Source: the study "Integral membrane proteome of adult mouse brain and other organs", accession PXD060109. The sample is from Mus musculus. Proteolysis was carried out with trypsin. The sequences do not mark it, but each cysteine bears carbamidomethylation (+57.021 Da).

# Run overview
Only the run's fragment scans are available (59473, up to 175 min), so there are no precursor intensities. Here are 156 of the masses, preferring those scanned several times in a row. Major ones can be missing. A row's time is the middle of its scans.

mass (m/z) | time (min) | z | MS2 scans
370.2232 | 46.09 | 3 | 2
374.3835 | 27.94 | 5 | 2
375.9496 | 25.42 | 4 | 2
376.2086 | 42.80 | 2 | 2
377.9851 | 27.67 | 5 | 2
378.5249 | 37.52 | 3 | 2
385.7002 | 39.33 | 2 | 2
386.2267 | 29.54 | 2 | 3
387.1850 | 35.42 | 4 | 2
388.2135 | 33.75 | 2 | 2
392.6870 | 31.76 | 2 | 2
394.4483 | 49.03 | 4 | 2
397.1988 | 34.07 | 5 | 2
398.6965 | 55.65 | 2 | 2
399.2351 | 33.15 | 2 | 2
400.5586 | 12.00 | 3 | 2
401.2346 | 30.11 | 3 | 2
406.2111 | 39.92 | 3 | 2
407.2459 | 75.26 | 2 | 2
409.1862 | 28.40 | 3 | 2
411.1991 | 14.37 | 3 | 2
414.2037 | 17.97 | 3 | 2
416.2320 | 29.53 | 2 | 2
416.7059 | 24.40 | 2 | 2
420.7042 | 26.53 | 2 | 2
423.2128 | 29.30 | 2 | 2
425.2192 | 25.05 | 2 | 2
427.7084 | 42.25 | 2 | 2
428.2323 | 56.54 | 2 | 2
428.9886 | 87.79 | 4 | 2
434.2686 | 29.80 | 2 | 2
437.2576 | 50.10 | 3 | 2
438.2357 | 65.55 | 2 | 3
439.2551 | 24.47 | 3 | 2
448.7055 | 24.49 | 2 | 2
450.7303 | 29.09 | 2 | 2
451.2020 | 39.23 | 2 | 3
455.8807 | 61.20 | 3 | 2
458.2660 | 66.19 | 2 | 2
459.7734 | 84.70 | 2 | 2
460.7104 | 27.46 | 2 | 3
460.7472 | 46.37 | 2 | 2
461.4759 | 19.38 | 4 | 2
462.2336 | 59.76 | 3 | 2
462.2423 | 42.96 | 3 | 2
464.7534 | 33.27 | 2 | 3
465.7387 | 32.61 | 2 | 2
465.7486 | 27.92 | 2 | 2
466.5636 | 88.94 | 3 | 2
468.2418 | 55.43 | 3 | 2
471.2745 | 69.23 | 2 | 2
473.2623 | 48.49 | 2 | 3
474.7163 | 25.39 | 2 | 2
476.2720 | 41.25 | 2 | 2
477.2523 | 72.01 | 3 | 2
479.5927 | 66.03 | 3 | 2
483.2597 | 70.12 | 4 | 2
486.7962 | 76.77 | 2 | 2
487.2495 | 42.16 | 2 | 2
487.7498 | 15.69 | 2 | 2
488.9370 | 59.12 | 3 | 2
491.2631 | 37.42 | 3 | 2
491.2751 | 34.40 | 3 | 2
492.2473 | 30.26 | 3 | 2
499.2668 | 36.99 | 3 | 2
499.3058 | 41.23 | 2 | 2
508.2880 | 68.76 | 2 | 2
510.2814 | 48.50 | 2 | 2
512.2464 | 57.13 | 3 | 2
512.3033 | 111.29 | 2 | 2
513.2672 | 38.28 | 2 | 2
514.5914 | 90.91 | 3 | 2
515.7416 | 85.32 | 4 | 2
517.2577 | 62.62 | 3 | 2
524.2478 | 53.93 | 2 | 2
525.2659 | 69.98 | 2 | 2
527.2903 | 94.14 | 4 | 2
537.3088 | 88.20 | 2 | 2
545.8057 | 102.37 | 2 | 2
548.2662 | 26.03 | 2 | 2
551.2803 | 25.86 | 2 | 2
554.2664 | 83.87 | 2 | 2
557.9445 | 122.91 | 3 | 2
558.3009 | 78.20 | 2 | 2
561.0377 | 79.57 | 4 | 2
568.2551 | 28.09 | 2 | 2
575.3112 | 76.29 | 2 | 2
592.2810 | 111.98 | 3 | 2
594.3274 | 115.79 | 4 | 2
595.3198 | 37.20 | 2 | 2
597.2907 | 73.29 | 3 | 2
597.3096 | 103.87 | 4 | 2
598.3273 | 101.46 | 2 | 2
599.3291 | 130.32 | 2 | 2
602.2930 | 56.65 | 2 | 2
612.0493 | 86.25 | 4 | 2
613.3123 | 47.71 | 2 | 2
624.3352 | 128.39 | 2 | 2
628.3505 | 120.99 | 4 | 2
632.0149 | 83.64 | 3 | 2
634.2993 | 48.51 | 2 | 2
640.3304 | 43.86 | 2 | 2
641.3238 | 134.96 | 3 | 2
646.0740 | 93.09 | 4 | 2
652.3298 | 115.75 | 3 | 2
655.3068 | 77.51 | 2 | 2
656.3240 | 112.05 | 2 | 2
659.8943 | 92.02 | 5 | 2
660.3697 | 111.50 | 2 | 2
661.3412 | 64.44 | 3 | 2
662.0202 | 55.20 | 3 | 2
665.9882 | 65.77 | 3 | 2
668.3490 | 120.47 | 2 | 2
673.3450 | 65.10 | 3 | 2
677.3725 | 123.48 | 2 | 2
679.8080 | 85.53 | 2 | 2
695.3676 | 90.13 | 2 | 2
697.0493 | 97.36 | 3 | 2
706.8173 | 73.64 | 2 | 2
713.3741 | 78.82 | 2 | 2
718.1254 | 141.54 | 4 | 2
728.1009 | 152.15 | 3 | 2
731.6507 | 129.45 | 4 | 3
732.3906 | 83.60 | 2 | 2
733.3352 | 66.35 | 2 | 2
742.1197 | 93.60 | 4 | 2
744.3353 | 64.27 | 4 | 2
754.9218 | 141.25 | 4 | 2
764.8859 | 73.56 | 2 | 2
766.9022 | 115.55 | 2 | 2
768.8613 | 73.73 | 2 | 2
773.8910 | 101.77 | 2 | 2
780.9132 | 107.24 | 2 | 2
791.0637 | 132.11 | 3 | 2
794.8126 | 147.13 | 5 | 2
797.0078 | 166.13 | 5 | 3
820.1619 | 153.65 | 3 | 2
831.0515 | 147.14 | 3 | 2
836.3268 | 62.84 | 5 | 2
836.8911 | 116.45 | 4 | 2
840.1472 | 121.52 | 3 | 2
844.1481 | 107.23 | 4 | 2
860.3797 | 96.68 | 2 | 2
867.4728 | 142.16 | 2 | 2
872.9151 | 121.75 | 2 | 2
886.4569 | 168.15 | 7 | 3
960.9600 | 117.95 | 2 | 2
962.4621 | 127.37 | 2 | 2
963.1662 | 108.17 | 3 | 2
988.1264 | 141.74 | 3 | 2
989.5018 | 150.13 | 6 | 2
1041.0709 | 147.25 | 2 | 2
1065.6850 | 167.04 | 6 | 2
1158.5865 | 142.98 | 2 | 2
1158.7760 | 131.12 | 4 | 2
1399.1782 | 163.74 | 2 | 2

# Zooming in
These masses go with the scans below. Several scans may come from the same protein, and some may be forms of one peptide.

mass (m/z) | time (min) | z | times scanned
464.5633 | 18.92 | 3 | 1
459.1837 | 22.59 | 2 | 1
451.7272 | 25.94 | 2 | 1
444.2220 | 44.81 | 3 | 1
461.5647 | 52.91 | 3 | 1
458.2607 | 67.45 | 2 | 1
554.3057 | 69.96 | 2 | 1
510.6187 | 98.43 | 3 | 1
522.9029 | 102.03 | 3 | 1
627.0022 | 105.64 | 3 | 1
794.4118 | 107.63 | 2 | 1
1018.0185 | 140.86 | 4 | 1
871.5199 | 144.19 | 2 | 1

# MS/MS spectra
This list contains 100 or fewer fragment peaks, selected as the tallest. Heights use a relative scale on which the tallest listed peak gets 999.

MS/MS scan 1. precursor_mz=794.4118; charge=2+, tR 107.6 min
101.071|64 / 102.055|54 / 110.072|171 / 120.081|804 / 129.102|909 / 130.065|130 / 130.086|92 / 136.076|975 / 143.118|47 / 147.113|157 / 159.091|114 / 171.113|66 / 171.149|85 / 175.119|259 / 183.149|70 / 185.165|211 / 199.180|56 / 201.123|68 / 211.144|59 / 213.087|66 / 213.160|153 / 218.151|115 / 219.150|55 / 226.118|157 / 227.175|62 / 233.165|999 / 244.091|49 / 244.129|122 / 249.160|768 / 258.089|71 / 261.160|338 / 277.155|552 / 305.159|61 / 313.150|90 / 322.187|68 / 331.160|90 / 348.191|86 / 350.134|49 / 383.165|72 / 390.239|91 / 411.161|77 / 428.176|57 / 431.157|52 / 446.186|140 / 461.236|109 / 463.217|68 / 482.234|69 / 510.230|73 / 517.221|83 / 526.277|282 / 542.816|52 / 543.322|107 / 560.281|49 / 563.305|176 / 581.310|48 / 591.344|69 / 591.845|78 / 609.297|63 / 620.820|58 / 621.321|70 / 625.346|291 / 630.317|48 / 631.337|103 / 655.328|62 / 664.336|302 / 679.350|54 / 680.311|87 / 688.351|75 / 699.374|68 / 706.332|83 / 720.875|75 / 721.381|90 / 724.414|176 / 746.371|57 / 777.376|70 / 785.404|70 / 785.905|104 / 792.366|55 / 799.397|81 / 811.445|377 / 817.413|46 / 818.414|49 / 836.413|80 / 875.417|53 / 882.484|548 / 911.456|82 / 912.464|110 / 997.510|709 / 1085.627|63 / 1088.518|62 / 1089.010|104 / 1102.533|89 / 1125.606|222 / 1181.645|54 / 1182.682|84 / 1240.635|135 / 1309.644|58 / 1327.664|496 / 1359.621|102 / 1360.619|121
Putative peptide: FISDKDASVVGFFR [high]
Peak assignments: 120.081 is imm F; 175.119 is y1; 201.123 is internal-IS; 233.165 is a2; 244.129 is internal-DK; 261.160 is b2; 305.159 is y2-NH3; 313.150 is internal-SDK-H2O; 322.187 is y2; 331.160 is internal-SDK; 348.191 is b3; 446.186 is internal-SDKD; 463.217 is b4; 526.277 is y4; 563.305 is y10²⁺; 620.820 is y11²⁺; 621.321 is y11²⁺ isotope; 625.346 is y5; 655.328 is y12-H2O²⁺; 664.336 is y12²⁺; 720.875 is y13²⁺; 721.381 is y13²⁺ isotope; 724.414 is y6; 777.376 is b7; 785.404 is precursor-H2O²⁺; 785.905 is precursor-NH3²⁺; 811.445 is y7; 882.484 is y8; 997.510 is y9; 1102.533 is b11-NH3; 1125.606 is y10; 1240.635 is y11; 1309.644 is y12-H2O; 1327.664 is y12
Probable second peptide in the scan: YLIVVTDGHPLEGYKEPCGGLEDAVNEAK, 4+, precursor 794.14. Ions: 147.113 is y1; 218.151 is y2; 277.155 is b2; 390.239 is b3; 461.236 is y4; 631.337 is y6; 746.371 is y7; 1359.621 is y13

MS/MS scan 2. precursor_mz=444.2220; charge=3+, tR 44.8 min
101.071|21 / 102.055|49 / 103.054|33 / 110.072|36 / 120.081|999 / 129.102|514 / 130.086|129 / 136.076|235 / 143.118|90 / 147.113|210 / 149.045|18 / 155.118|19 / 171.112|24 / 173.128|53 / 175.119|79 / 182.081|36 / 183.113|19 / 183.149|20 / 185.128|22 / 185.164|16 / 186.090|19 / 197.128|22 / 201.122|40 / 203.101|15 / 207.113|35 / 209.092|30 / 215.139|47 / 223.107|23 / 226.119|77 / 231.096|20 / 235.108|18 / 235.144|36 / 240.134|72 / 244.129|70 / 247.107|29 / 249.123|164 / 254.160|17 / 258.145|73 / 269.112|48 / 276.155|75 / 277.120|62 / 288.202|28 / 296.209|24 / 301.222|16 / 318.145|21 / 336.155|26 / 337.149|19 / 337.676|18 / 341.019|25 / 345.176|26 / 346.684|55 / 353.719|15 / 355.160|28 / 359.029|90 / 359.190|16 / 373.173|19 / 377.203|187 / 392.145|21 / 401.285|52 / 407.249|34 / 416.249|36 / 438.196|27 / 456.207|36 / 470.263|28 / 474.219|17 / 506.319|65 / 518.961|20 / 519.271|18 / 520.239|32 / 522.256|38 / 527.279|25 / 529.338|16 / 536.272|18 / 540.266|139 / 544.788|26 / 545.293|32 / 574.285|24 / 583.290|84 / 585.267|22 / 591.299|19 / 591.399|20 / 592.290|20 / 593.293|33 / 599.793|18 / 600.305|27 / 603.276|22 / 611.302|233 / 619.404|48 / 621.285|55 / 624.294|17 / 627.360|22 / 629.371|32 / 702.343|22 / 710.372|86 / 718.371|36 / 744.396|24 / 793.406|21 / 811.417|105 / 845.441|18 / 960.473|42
Putative peptide: FEDKTVAYTEK [high]
Peak assignments: 102.055 is imm E; 120.081 is imm F; 129.102 is y1-H2O; 130.086 is y1-NH3; 136.076 is imm Y; 143.118 is internal-VA-CO; 147.113 is y1; 171.112 is internal-VA; 173.128 is internal-TV-CO; 183.113 is internal-TV-H2O; 201.122 is internal-TV; 203.101 is internal-TE-CO; 207.113 is internal-AY-CO; 231.096 is internal-TE; 235.108 is internal-AY; 244.129 is internal-DK; 249.123 is a2; 258.145 is y2-H2O; 276.155 is y2; 277.120 is b2; 318.145 is internal-AYT-H2O; 336.155 is internal-AYT; 345.176 is internal-DKT; 346.684 is y6-H2O²⁺; 355.160 is internal-EDK-H2O; 359.190 is y3-H2O; 373.173 is internal-EDK; 377.203 is y3; 392.145 is b3; 470.263 is y8²⁺; 474.219 is internal-EDKT; 520.239 is b4; 522.256 is y4-H2O; 540.266 is y4; 583.290 is y10-H2O²⁺; 592.290 is y10²⁺; 593.293 is y5-H2O; 603.276 is b5-H2O; 611.302 is y5; 621.285 is b5; 702.343 is b6-H2O; 710.372 is y6; 793.406 is y7-H2O; 811.417 is y7

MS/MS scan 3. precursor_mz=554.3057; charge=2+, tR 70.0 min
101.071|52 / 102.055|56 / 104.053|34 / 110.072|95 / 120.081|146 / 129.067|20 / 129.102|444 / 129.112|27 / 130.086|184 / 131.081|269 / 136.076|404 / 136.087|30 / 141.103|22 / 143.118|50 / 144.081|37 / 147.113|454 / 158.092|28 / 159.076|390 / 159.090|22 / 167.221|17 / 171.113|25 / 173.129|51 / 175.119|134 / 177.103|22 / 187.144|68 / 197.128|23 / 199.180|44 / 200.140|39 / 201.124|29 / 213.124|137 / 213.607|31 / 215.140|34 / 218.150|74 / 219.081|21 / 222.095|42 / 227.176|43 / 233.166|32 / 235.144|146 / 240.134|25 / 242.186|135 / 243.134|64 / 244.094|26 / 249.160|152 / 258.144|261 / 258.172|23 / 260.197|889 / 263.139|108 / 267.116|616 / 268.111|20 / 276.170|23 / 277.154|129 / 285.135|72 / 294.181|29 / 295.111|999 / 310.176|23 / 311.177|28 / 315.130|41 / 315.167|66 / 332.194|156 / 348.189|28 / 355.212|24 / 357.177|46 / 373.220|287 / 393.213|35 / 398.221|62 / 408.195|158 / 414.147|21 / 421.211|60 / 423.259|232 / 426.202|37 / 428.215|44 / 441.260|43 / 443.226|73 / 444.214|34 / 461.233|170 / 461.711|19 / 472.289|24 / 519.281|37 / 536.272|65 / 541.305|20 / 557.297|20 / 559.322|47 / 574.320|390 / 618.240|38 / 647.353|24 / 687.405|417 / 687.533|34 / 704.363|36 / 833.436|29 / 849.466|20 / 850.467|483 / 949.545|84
Putative peptide: SAVYIIENAK [high]
Peak assignments: 102.055 is imm E; 129.102 is y1-H2O; 130.086 is y1-NH3; 131.081 is a2; 136.076 is imm Y; 147.113 is y1; 159.076 is b2; 200.140 is y2-H2O; 201.124 is y2-NH3; 218.150 is y2; 240.134 is b3-H2O; 258.144 is b3; 315.130 is internal-ENA; 315.167 is y3-NH3; 332.194 is y3; 357.177 is internal-IEN; 393.213 is a4; 421.211 is b4; 428.215 is internal-IENA; 443.226 is y4-H2O; 444.214 is y4-NH3; 461.233 is y4; 519.281 is internal-YIIE; 557.297 is y5-NH3; 574.320 is y5; 687.405 is y6; 833.436 is y7-NH3; 850.467 is y7; 949.545 is y8

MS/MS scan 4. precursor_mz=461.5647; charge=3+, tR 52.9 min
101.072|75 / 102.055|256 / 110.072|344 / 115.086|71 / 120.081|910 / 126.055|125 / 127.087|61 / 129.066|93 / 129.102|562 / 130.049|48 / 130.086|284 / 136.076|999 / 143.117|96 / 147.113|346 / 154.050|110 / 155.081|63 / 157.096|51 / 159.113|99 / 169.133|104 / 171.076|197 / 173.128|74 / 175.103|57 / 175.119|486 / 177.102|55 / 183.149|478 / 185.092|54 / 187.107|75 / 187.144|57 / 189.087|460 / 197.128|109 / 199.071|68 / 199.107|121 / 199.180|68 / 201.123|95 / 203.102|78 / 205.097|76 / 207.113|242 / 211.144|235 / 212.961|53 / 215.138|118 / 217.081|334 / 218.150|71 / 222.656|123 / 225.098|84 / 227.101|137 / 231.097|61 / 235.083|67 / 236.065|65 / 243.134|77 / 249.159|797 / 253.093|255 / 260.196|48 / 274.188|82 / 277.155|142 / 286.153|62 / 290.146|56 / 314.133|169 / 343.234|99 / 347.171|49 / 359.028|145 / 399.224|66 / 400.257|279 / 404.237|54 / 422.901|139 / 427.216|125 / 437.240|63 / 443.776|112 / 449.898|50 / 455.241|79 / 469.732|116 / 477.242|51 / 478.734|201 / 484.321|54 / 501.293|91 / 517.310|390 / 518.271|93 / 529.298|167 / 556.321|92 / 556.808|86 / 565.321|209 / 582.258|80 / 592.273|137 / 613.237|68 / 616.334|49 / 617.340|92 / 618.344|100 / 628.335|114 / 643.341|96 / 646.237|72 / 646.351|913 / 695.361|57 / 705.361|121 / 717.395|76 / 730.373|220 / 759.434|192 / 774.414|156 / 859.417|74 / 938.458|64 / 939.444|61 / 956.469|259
Putative peptide: SEPIPESNEGPVK [high]
Peak assignments: 102.055 is imm E; 129.102 is y1-H2O; 130.086 is y1-NH3; 147.113 is y1; 189.087 is a2; 199.071 is b2-H2O; 217.081 is b2; 314.133 is b3; 343.234 is y3; 399.224 is a4; 400.257 is y4; 427.216 is b4; 437.240 is internal-EPIP; 469.732 is y9-H2O²⁺; 478.734 is y9²⁺; 529.298 is y5; 643.341 is y6; 730.373 is y7; 859.417 is y8; 938.458 is y9-H2O; 939.444 is y9-NH3; 956.469 is y9

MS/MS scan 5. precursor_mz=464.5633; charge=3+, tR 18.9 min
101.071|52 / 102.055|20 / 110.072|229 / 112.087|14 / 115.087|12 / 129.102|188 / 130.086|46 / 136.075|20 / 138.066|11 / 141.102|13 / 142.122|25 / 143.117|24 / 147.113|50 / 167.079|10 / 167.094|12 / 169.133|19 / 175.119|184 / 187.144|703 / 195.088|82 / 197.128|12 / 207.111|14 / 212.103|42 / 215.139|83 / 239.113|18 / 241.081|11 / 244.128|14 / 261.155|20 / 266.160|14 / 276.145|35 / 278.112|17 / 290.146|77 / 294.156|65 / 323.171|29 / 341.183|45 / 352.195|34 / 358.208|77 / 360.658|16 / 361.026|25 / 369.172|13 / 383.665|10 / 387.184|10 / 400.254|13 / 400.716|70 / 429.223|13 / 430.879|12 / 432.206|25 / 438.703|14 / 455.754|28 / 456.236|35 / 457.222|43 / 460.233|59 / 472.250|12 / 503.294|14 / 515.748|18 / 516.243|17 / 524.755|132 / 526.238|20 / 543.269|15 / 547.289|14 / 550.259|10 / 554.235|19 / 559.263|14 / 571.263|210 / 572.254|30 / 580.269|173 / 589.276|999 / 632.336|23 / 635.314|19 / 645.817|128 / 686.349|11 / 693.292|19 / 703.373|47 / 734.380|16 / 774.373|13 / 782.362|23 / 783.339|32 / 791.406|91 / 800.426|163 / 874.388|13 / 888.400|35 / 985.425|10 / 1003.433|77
Putative peptide: TIEESERKEDR [high]
Peak assignments: 102.055 is imm E; 112.087 is imm R-NH3; 175.119 is y1; 187.144 is a2; 197.128 is b2-H2O; 215.139 is b2; 290.146 is y2; 352.195 is y5²⁺; 430.879 is y10³⁺; 460.233 is y7²⁺; 515.748 is y8-H2O²⁺; 516.243 is y8-NH3²⁺; 524.755 is y8²⁺; 580.269 is y9-H2O²⁺; 589.276 is y9²⁺; 645.817 is y10²⁺
Probable second peptide in the scan: HGVYNPNK, 2+, precursor 464.74. Ions: 147.113 is y1; 195.088 is b2; 261.155 is y2; 294.156 is b3; 358.208 is y3; 457.222 is b4; 472.250 is y4; 571.263 is b5; 635.314 is y5; 734.380 is y6; 782.362 is b7; 791.406 is y7

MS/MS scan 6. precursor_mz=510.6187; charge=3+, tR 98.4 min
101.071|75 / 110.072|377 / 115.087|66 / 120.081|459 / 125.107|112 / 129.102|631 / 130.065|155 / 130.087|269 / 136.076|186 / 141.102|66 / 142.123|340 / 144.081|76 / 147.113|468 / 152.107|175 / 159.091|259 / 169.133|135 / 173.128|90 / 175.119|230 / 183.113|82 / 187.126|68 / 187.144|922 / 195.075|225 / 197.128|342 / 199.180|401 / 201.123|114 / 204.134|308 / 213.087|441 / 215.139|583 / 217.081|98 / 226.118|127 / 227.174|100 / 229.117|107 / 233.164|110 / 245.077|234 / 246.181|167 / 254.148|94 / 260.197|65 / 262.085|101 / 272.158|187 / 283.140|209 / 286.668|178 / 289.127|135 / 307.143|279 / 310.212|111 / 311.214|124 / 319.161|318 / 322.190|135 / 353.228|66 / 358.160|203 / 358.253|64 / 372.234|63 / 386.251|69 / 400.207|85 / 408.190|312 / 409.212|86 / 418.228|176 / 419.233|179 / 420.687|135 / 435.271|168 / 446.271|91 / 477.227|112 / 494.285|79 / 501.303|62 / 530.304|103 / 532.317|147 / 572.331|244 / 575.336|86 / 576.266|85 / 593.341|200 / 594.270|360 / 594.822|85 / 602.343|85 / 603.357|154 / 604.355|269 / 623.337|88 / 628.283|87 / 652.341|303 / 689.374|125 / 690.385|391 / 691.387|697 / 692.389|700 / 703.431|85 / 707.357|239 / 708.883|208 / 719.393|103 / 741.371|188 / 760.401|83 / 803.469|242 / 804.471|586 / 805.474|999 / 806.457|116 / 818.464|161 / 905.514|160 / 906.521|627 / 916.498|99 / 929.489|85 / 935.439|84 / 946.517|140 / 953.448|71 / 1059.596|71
Putative peptide: ILDEIQDKLSEVK [fairly high]
Peak assignments: 101.071 is imm Q; 129.102 is y1-H2O; 130.087 is y1-NH3; 147.113 is y1; 199.180 is a2; 227.174 is b2; 246.181 is y2; 530.304 is y9²⁺; 575.336 is y5; 594.822 is y10²⁺; 652.341 is y11²⁺; 703.431 is y6; 708.883 is y12²⁺; 818.464 is y7; 929.489 is y8-NH3; 946.517 is y8; 1059.596 is y9

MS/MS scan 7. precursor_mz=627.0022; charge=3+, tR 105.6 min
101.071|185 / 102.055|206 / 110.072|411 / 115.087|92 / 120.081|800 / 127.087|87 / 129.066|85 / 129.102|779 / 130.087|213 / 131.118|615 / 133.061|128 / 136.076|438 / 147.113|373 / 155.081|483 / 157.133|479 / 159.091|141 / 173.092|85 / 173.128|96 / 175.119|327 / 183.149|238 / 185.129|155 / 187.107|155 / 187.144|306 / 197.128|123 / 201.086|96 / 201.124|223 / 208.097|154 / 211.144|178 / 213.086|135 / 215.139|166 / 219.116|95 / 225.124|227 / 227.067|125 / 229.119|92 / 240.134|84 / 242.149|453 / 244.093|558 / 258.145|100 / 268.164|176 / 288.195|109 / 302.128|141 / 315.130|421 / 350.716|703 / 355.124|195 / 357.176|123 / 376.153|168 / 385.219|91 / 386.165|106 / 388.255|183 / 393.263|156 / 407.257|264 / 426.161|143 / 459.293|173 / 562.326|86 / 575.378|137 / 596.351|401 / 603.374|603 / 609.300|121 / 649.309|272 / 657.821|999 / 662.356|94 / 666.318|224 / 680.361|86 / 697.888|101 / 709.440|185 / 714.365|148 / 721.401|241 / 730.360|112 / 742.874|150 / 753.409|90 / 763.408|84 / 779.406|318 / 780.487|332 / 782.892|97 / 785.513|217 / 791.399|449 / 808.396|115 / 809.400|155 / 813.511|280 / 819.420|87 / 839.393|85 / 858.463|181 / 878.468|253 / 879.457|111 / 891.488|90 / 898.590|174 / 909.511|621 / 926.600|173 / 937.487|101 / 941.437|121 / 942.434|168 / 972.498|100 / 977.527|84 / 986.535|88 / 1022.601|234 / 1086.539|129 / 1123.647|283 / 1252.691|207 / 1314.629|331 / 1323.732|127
Putative peptide: LQDQAAETIEALHAAGLK [high]
Peak assignments: 101.071 is imm Q; 102.055 is imm E; 110.072 is imm H; 129.102 is y1-H2O; 130.087 is y1-NH3; 147.113 is y1; 225.124 is b2-NH3; 242.149 is b2; 315.130 is internal-DQA; 357.176 is b3; 386.165 is internal-DQAA; 388.255 is y4; 459.293 is y5; 562.326 is y11²⁺; 596.351 is y6; 609.300 is b6-H2O; 662.356 is y13²⁺; 697.888 is y14²⁺; 709.440 is y7; 753.409 is y15-NH3²⁺; 819.420 is y16²⁺; 839.393 is b8-H2O; 909.511 is y9; 1022.601 is y10; 1123.647 is y11; 1252.691 is y12; 1323.732 is y13

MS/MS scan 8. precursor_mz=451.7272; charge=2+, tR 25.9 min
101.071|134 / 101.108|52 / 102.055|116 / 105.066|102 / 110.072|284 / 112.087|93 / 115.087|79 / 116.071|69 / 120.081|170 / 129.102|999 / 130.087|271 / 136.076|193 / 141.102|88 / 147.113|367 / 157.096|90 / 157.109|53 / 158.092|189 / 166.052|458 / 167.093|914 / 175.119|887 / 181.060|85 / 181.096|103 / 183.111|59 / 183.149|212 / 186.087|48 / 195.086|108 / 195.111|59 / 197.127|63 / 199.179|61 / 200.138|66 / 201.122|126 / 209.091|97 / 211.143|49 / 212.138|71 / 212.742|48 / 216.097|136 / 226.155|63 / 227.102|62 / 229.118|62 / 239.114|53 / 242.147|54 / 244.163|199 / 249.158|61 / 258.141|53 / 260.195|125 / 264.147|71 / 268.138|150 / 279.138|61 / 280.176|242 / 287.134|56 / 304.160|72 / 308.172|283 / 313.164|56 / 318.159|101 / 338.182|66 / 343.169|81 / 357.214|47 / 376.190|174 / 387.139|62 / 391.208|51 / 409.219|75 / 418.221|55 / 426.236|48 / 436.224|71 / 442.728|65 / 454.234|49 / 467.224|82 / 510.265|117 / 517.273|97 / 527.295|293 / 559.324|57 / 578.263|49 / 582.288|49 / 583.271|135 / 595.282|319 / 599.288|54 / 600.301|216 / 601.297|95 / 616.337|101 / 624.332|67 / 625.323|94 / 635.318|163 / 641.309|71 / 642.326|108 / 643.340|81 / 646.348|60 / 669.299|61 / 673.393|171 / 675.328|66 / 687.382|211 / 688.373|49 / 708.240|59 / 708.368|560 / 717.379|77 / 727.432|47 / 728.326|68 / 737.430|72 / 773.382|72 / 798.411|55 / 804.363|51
Putative peptide: no reliable match

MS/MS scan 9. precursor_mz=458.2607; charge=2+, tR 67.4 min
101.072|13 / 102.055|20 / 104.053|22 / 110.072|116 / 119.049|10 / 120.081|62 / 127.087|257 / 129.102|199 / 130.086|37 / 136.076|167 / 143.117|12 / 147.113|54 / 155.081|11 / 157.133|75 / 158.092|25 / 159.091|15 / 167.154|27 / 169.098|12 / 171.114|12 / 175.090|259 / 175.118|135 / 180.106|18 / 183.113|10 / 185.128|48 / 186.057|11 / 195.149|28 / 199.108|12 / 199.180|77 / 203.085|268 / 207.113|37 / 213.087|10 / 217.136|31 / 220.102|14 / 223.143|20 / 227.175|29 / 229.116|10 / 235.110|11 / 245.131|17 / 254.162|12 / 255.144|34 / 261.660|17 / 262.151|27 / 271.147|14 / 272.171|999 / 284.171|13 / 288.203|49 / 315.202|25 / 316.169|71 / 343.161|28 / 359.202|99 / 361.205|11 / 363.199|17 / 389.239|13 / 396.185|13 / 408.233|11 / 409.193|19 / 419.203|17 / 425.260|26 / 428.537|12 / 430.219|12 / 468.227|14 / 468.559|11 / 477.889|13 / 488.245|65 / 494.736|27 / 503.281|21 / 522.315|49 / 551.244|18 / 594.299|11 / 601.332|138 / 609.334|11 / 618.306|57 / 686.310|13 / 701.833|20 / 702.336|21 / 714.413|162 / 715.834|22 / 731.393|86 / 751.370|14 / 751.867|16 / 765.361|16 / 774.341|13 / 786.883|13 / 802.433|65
Putative peptide: LAIDNLEK [fairly high]
Peak assignments: 102.055 is imm E; 129.102 is y1-H2O; 130.086 is y1-NH3; 147.113 is y1; 157.133 is a2; 185.128 is b2; 389.239 is y3; 503.281 is y4; 618.306 is y5; 731.393 is y6; 802.433 is y7
Probable second peptide in the scan: AMLLTDPR, 2+, precursor 458.75. Ions: 175.118 is y1; 203.085 is b2; 272.171 is y2; 316.169 is b3; 488.245 is y4; 601.332 is y5; 714.413 is y6

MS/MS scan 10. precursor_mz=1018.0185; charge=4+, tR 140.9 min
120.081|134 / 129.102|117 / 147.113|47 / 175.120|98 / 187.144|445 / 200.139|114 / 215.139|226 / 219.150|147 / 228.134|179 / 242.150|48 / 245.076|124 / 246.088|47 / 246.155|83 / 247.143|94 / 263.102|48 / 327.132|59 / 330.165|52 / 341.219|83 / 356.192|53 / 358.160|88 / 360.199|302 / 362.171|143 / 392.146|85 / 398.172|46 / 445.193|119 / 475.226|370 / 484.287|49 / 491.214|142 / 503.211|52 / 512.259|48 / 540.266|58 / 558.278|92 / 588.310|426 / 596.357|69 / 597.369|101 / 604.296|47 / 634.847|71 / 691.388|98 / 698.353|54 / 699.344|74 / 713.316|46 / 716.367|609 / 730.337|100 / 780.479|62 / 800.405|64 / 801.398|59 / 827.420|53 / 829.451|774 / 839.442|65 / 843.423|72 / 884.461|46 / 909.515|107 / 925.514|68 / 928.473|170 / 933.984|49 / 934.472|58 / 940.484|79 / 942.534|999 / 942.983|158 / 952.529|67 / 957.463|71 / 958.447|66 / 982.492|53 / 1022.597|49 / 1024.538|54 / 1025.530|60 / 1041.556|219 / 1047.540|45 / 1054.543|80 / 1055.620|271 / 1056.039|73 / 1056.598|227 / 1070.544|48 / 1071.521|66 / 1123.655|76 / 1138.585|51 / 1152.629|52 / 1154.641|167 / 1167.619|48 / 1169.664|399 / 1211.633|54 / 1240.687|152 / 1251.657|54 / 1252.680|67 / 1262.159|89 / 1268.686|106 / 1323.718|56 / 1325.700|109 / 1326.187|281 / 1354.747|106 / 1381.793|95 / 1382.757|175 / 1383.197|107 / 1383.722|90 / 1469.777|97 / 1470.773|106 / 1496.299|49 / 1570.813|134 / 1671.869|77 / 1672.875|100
Compared with scan 7, the neutral mass is about 2190.06 Da heavier. The peaks in common include that scan's y1, y6, y9, y10, y11, y12 and y13.
Putative peptide: VFDEIETNMNLIGATAVEDKLQDQAAETIEALHAAGLK [fairly high]
Peak assignments: 120.081 is imm F; 129.102 is y1-H2O; 147.113 is y1; 219.150 is a2; 247.143 is b2; 362.171 is b3; 491.214 is b4; 596.357 is y6; 604.296 is b5; 780.479 is y8; 909.515 is y9; 1022.597 is y10; 1123.655 is y11; 1252.680 is y12; 1323.718 is y13; 1325.700 is y26²⁺

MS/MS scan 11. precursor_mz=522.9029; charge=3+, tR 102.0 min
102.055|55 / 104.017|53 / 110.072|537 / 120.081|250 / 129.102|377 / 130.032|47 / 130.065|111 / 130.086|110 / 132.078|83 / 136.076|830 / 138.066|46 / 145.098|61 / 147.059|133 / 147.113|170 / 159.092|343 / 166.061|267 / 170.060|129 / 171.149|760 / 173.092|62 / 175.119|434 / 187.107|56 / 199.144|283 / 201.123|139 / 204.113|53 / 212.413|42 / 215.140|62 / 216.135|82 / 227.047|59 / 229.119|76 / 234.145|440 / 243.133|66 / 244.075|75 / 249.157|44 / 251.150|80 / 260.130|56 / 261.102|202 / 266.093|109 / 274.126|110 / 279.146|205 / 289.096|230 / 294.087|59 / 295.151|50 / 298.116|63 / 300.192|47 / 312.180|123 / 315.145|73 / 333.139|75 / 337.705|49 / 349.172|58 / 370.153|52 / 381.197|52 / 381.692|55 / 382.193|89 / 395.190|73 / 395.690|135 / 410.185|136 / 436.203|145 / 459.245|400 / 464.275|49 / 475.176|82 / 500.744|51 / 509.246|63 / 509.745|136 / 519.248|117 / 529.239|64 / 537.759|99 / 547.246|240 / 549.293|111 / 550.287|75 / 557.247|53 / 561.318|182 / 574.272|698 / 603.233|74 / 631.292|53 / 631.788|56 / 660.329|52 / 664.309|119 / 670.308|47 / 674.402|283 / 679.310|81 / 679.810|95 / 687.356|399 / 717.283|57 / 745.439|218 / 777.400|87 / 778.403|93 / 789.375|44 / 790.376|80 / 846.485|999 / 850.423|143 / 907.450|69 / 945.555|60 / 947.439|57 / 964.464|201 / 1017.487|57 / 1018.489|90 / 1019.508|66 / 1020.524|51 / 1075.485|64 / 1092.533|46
Putative peptide: no peptide assigned

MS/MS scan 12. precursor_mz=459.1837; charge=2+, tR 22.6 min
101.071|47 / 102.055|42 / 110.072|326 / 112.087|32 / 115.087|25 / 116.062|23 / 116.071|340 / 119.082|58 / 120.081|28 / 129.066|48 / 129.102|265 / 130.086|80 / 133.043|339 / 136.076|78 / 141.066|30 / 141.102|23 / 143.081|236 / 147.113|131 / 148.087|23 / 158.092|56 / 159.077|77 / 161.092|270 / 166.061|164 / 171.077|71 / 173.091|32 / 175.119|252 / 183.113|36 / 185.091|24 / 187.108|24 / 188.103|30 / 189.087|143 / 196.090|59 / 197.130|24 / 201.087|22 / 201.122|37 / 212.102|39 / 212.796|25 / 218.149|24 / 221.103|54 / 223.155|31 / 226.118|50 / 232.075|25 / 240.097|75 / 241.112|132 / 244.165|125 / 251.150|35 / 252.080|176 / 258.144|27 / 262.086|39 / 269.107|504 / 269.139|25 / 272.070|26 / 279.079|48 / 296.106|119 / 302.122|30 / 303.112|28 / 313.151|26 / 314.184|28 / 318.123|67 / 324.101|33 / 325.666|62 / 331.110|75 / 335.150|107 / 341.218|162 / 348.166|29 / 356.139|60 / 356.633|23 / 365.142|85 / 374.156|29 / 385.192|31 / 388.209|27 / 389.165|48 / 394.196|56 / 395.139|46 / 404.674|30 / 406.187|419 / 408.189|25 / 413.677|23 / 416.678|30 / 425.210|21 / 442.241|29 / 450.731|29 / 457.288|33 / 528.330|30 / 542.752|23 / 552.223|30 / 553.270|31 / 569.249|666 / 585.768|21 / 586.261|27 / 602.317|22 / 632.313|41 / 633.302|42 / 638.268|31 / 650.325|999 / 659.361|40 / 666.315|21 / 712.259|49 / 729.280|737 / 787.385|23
Putative peptide: STCYACR [high]
Peak assignments: 112.087 is imm R-NH3; 133.043 is imm C(cam); 136.076 is imm Y; 158.092 is y1-NH3; 161.092 is a2; 171.077 is b2-H2O; 175.119 is y1; 189.087 is b2; 318.123 is y2-NH3; 331.110 is b3-H2O; 335.150 is y2; 356.633 is y5-NH3²⁺; 365.142 is y5²⁺; 395.139 is internal-CYA; 406.187 is y3; 552.223 is y4-NH3; 569.249 is y4; 712.259 is y5-NH3; 729.280 is y5

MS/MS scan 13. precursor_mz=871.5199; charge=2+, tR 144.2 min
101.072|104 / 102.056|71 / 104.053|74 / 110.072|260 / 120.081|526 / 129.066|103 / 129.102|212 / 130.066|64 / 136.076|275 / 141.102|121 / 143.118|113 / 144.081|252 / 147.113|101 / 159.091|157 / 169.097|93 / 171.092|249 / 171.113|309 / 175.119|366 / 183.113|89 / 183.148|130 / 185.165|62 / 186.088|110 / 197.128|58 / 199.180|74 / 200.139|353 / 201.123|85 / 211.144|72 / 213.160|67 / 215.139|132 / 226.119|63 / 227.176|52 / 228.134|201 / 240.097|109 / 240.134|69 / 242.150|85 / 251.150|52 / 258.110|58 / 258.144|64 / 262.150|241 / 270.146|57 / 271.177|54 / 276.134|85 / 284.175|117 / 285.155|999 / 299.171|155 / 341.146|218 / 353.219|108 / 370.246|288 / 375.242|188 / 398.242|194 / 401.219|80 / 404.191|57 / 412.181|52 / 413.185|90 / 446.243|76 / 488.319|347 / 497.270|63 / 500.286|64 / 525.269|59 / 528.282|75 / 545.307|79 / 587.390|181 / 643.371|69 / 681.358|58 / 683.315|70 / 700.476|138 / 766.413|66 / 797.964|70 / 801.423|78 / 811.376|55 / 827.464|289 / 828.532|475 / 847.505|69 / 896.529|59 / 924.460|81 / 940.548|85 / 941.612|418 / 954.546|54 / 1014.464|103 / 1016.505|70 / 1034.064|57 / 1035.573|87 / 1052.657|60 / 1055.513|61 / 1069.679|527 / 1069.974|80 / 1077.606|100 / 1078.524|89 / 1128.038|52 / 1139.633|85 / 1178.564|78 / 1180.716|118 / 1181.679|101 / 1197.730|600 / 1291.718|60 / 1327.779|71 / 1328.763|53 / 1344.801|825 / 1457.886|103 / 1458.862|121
Putative peptide: VANIFQQIQLVLLSR [high]
Peak assignments: 101.072 is imm Q; 120.081 is imm F; 143.118 is a2; 171.113 is b2; 175.119 is y1; 183.113 is internal-LS-H2O; 185.165 is internal-LV-CO; 186.088 is internal-AN; 199.180 is internal-LL-CO; 200.139 is internal-NI-CO; 201.123 is internal-LS; 213.160 is internal-LV; 227.176 is internal-LL; 228.134 is internal-NI; 242.150 is internal-QI; 262.150 is y2; 276.134 is internal-FQ; 285.155 is b3; 299.171 is internal-ANI; 370.246 is a4; 375.242 is y3; 398.242 is b4; 404.191 is internal-FQQ; 446.243 is internal-ANIF; 488.319 is y4; 528.282 is b5-NH3; 545.307 is b5; 587.390 is y5; 700.476 is y6; 801.423 is b7; 828.532 is y7; 941.612 is y8; 1052.657 is y9-NH3; 1069.679 is y9; 1180.716 is y10-NH3; 1197.730 is y10; 1327.779 is y11-NH3; 1344.801 is y11; 1457.886 is y12

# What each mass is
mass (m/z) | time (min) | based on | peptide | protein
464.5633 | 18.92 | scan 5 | TIEESERKEDR | Atp11c
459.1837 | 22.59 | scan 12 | STCYACR | Atp11c
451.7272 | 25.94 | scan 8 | unassigned | -
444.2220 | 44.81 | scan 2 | FEDKTVAYTEK | Pdia3
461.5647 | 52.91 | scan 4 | SEPIPESNEGPVK | Pdia3
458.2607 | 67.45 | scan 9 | LAIDNLEK | Bnip1
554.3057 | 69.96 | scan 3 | SAVYIIENAK | Atp11c
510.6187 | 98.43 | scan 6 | ILDEIQDKLSEVK | Iap
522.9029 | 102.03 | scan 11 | unassigned | -
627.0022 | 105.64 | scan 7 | LQDQAAETIEALHAAGLK | Atp11c
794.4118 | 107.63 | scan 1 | FISDKDASVVGFFR | Pdia3
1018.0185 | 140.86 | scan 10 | VFDEIETNMNLIGATAVEDKLQDQAAETIEALHAAGLK | Atp11c
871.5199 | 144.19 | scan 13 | VANIFQQIQLVLLSR | gag-pol

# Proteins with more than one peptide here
- Scans 1, 2 and 4: 3 peptides of Protein disulfide-isomerase A3 (Pdia3, P27773). These scans cover residues 148-161, 215-225 and 367-379 of its 505 residues.
- Scans 3, 5, 7, 10 and 12: 5 peptides of Phospholipid-transporting ATPase 11C (Atp11c, Q9QZW0). These scans cover residues 123-132, 632-669, 683-689 and 704-714 of its 1129 residues.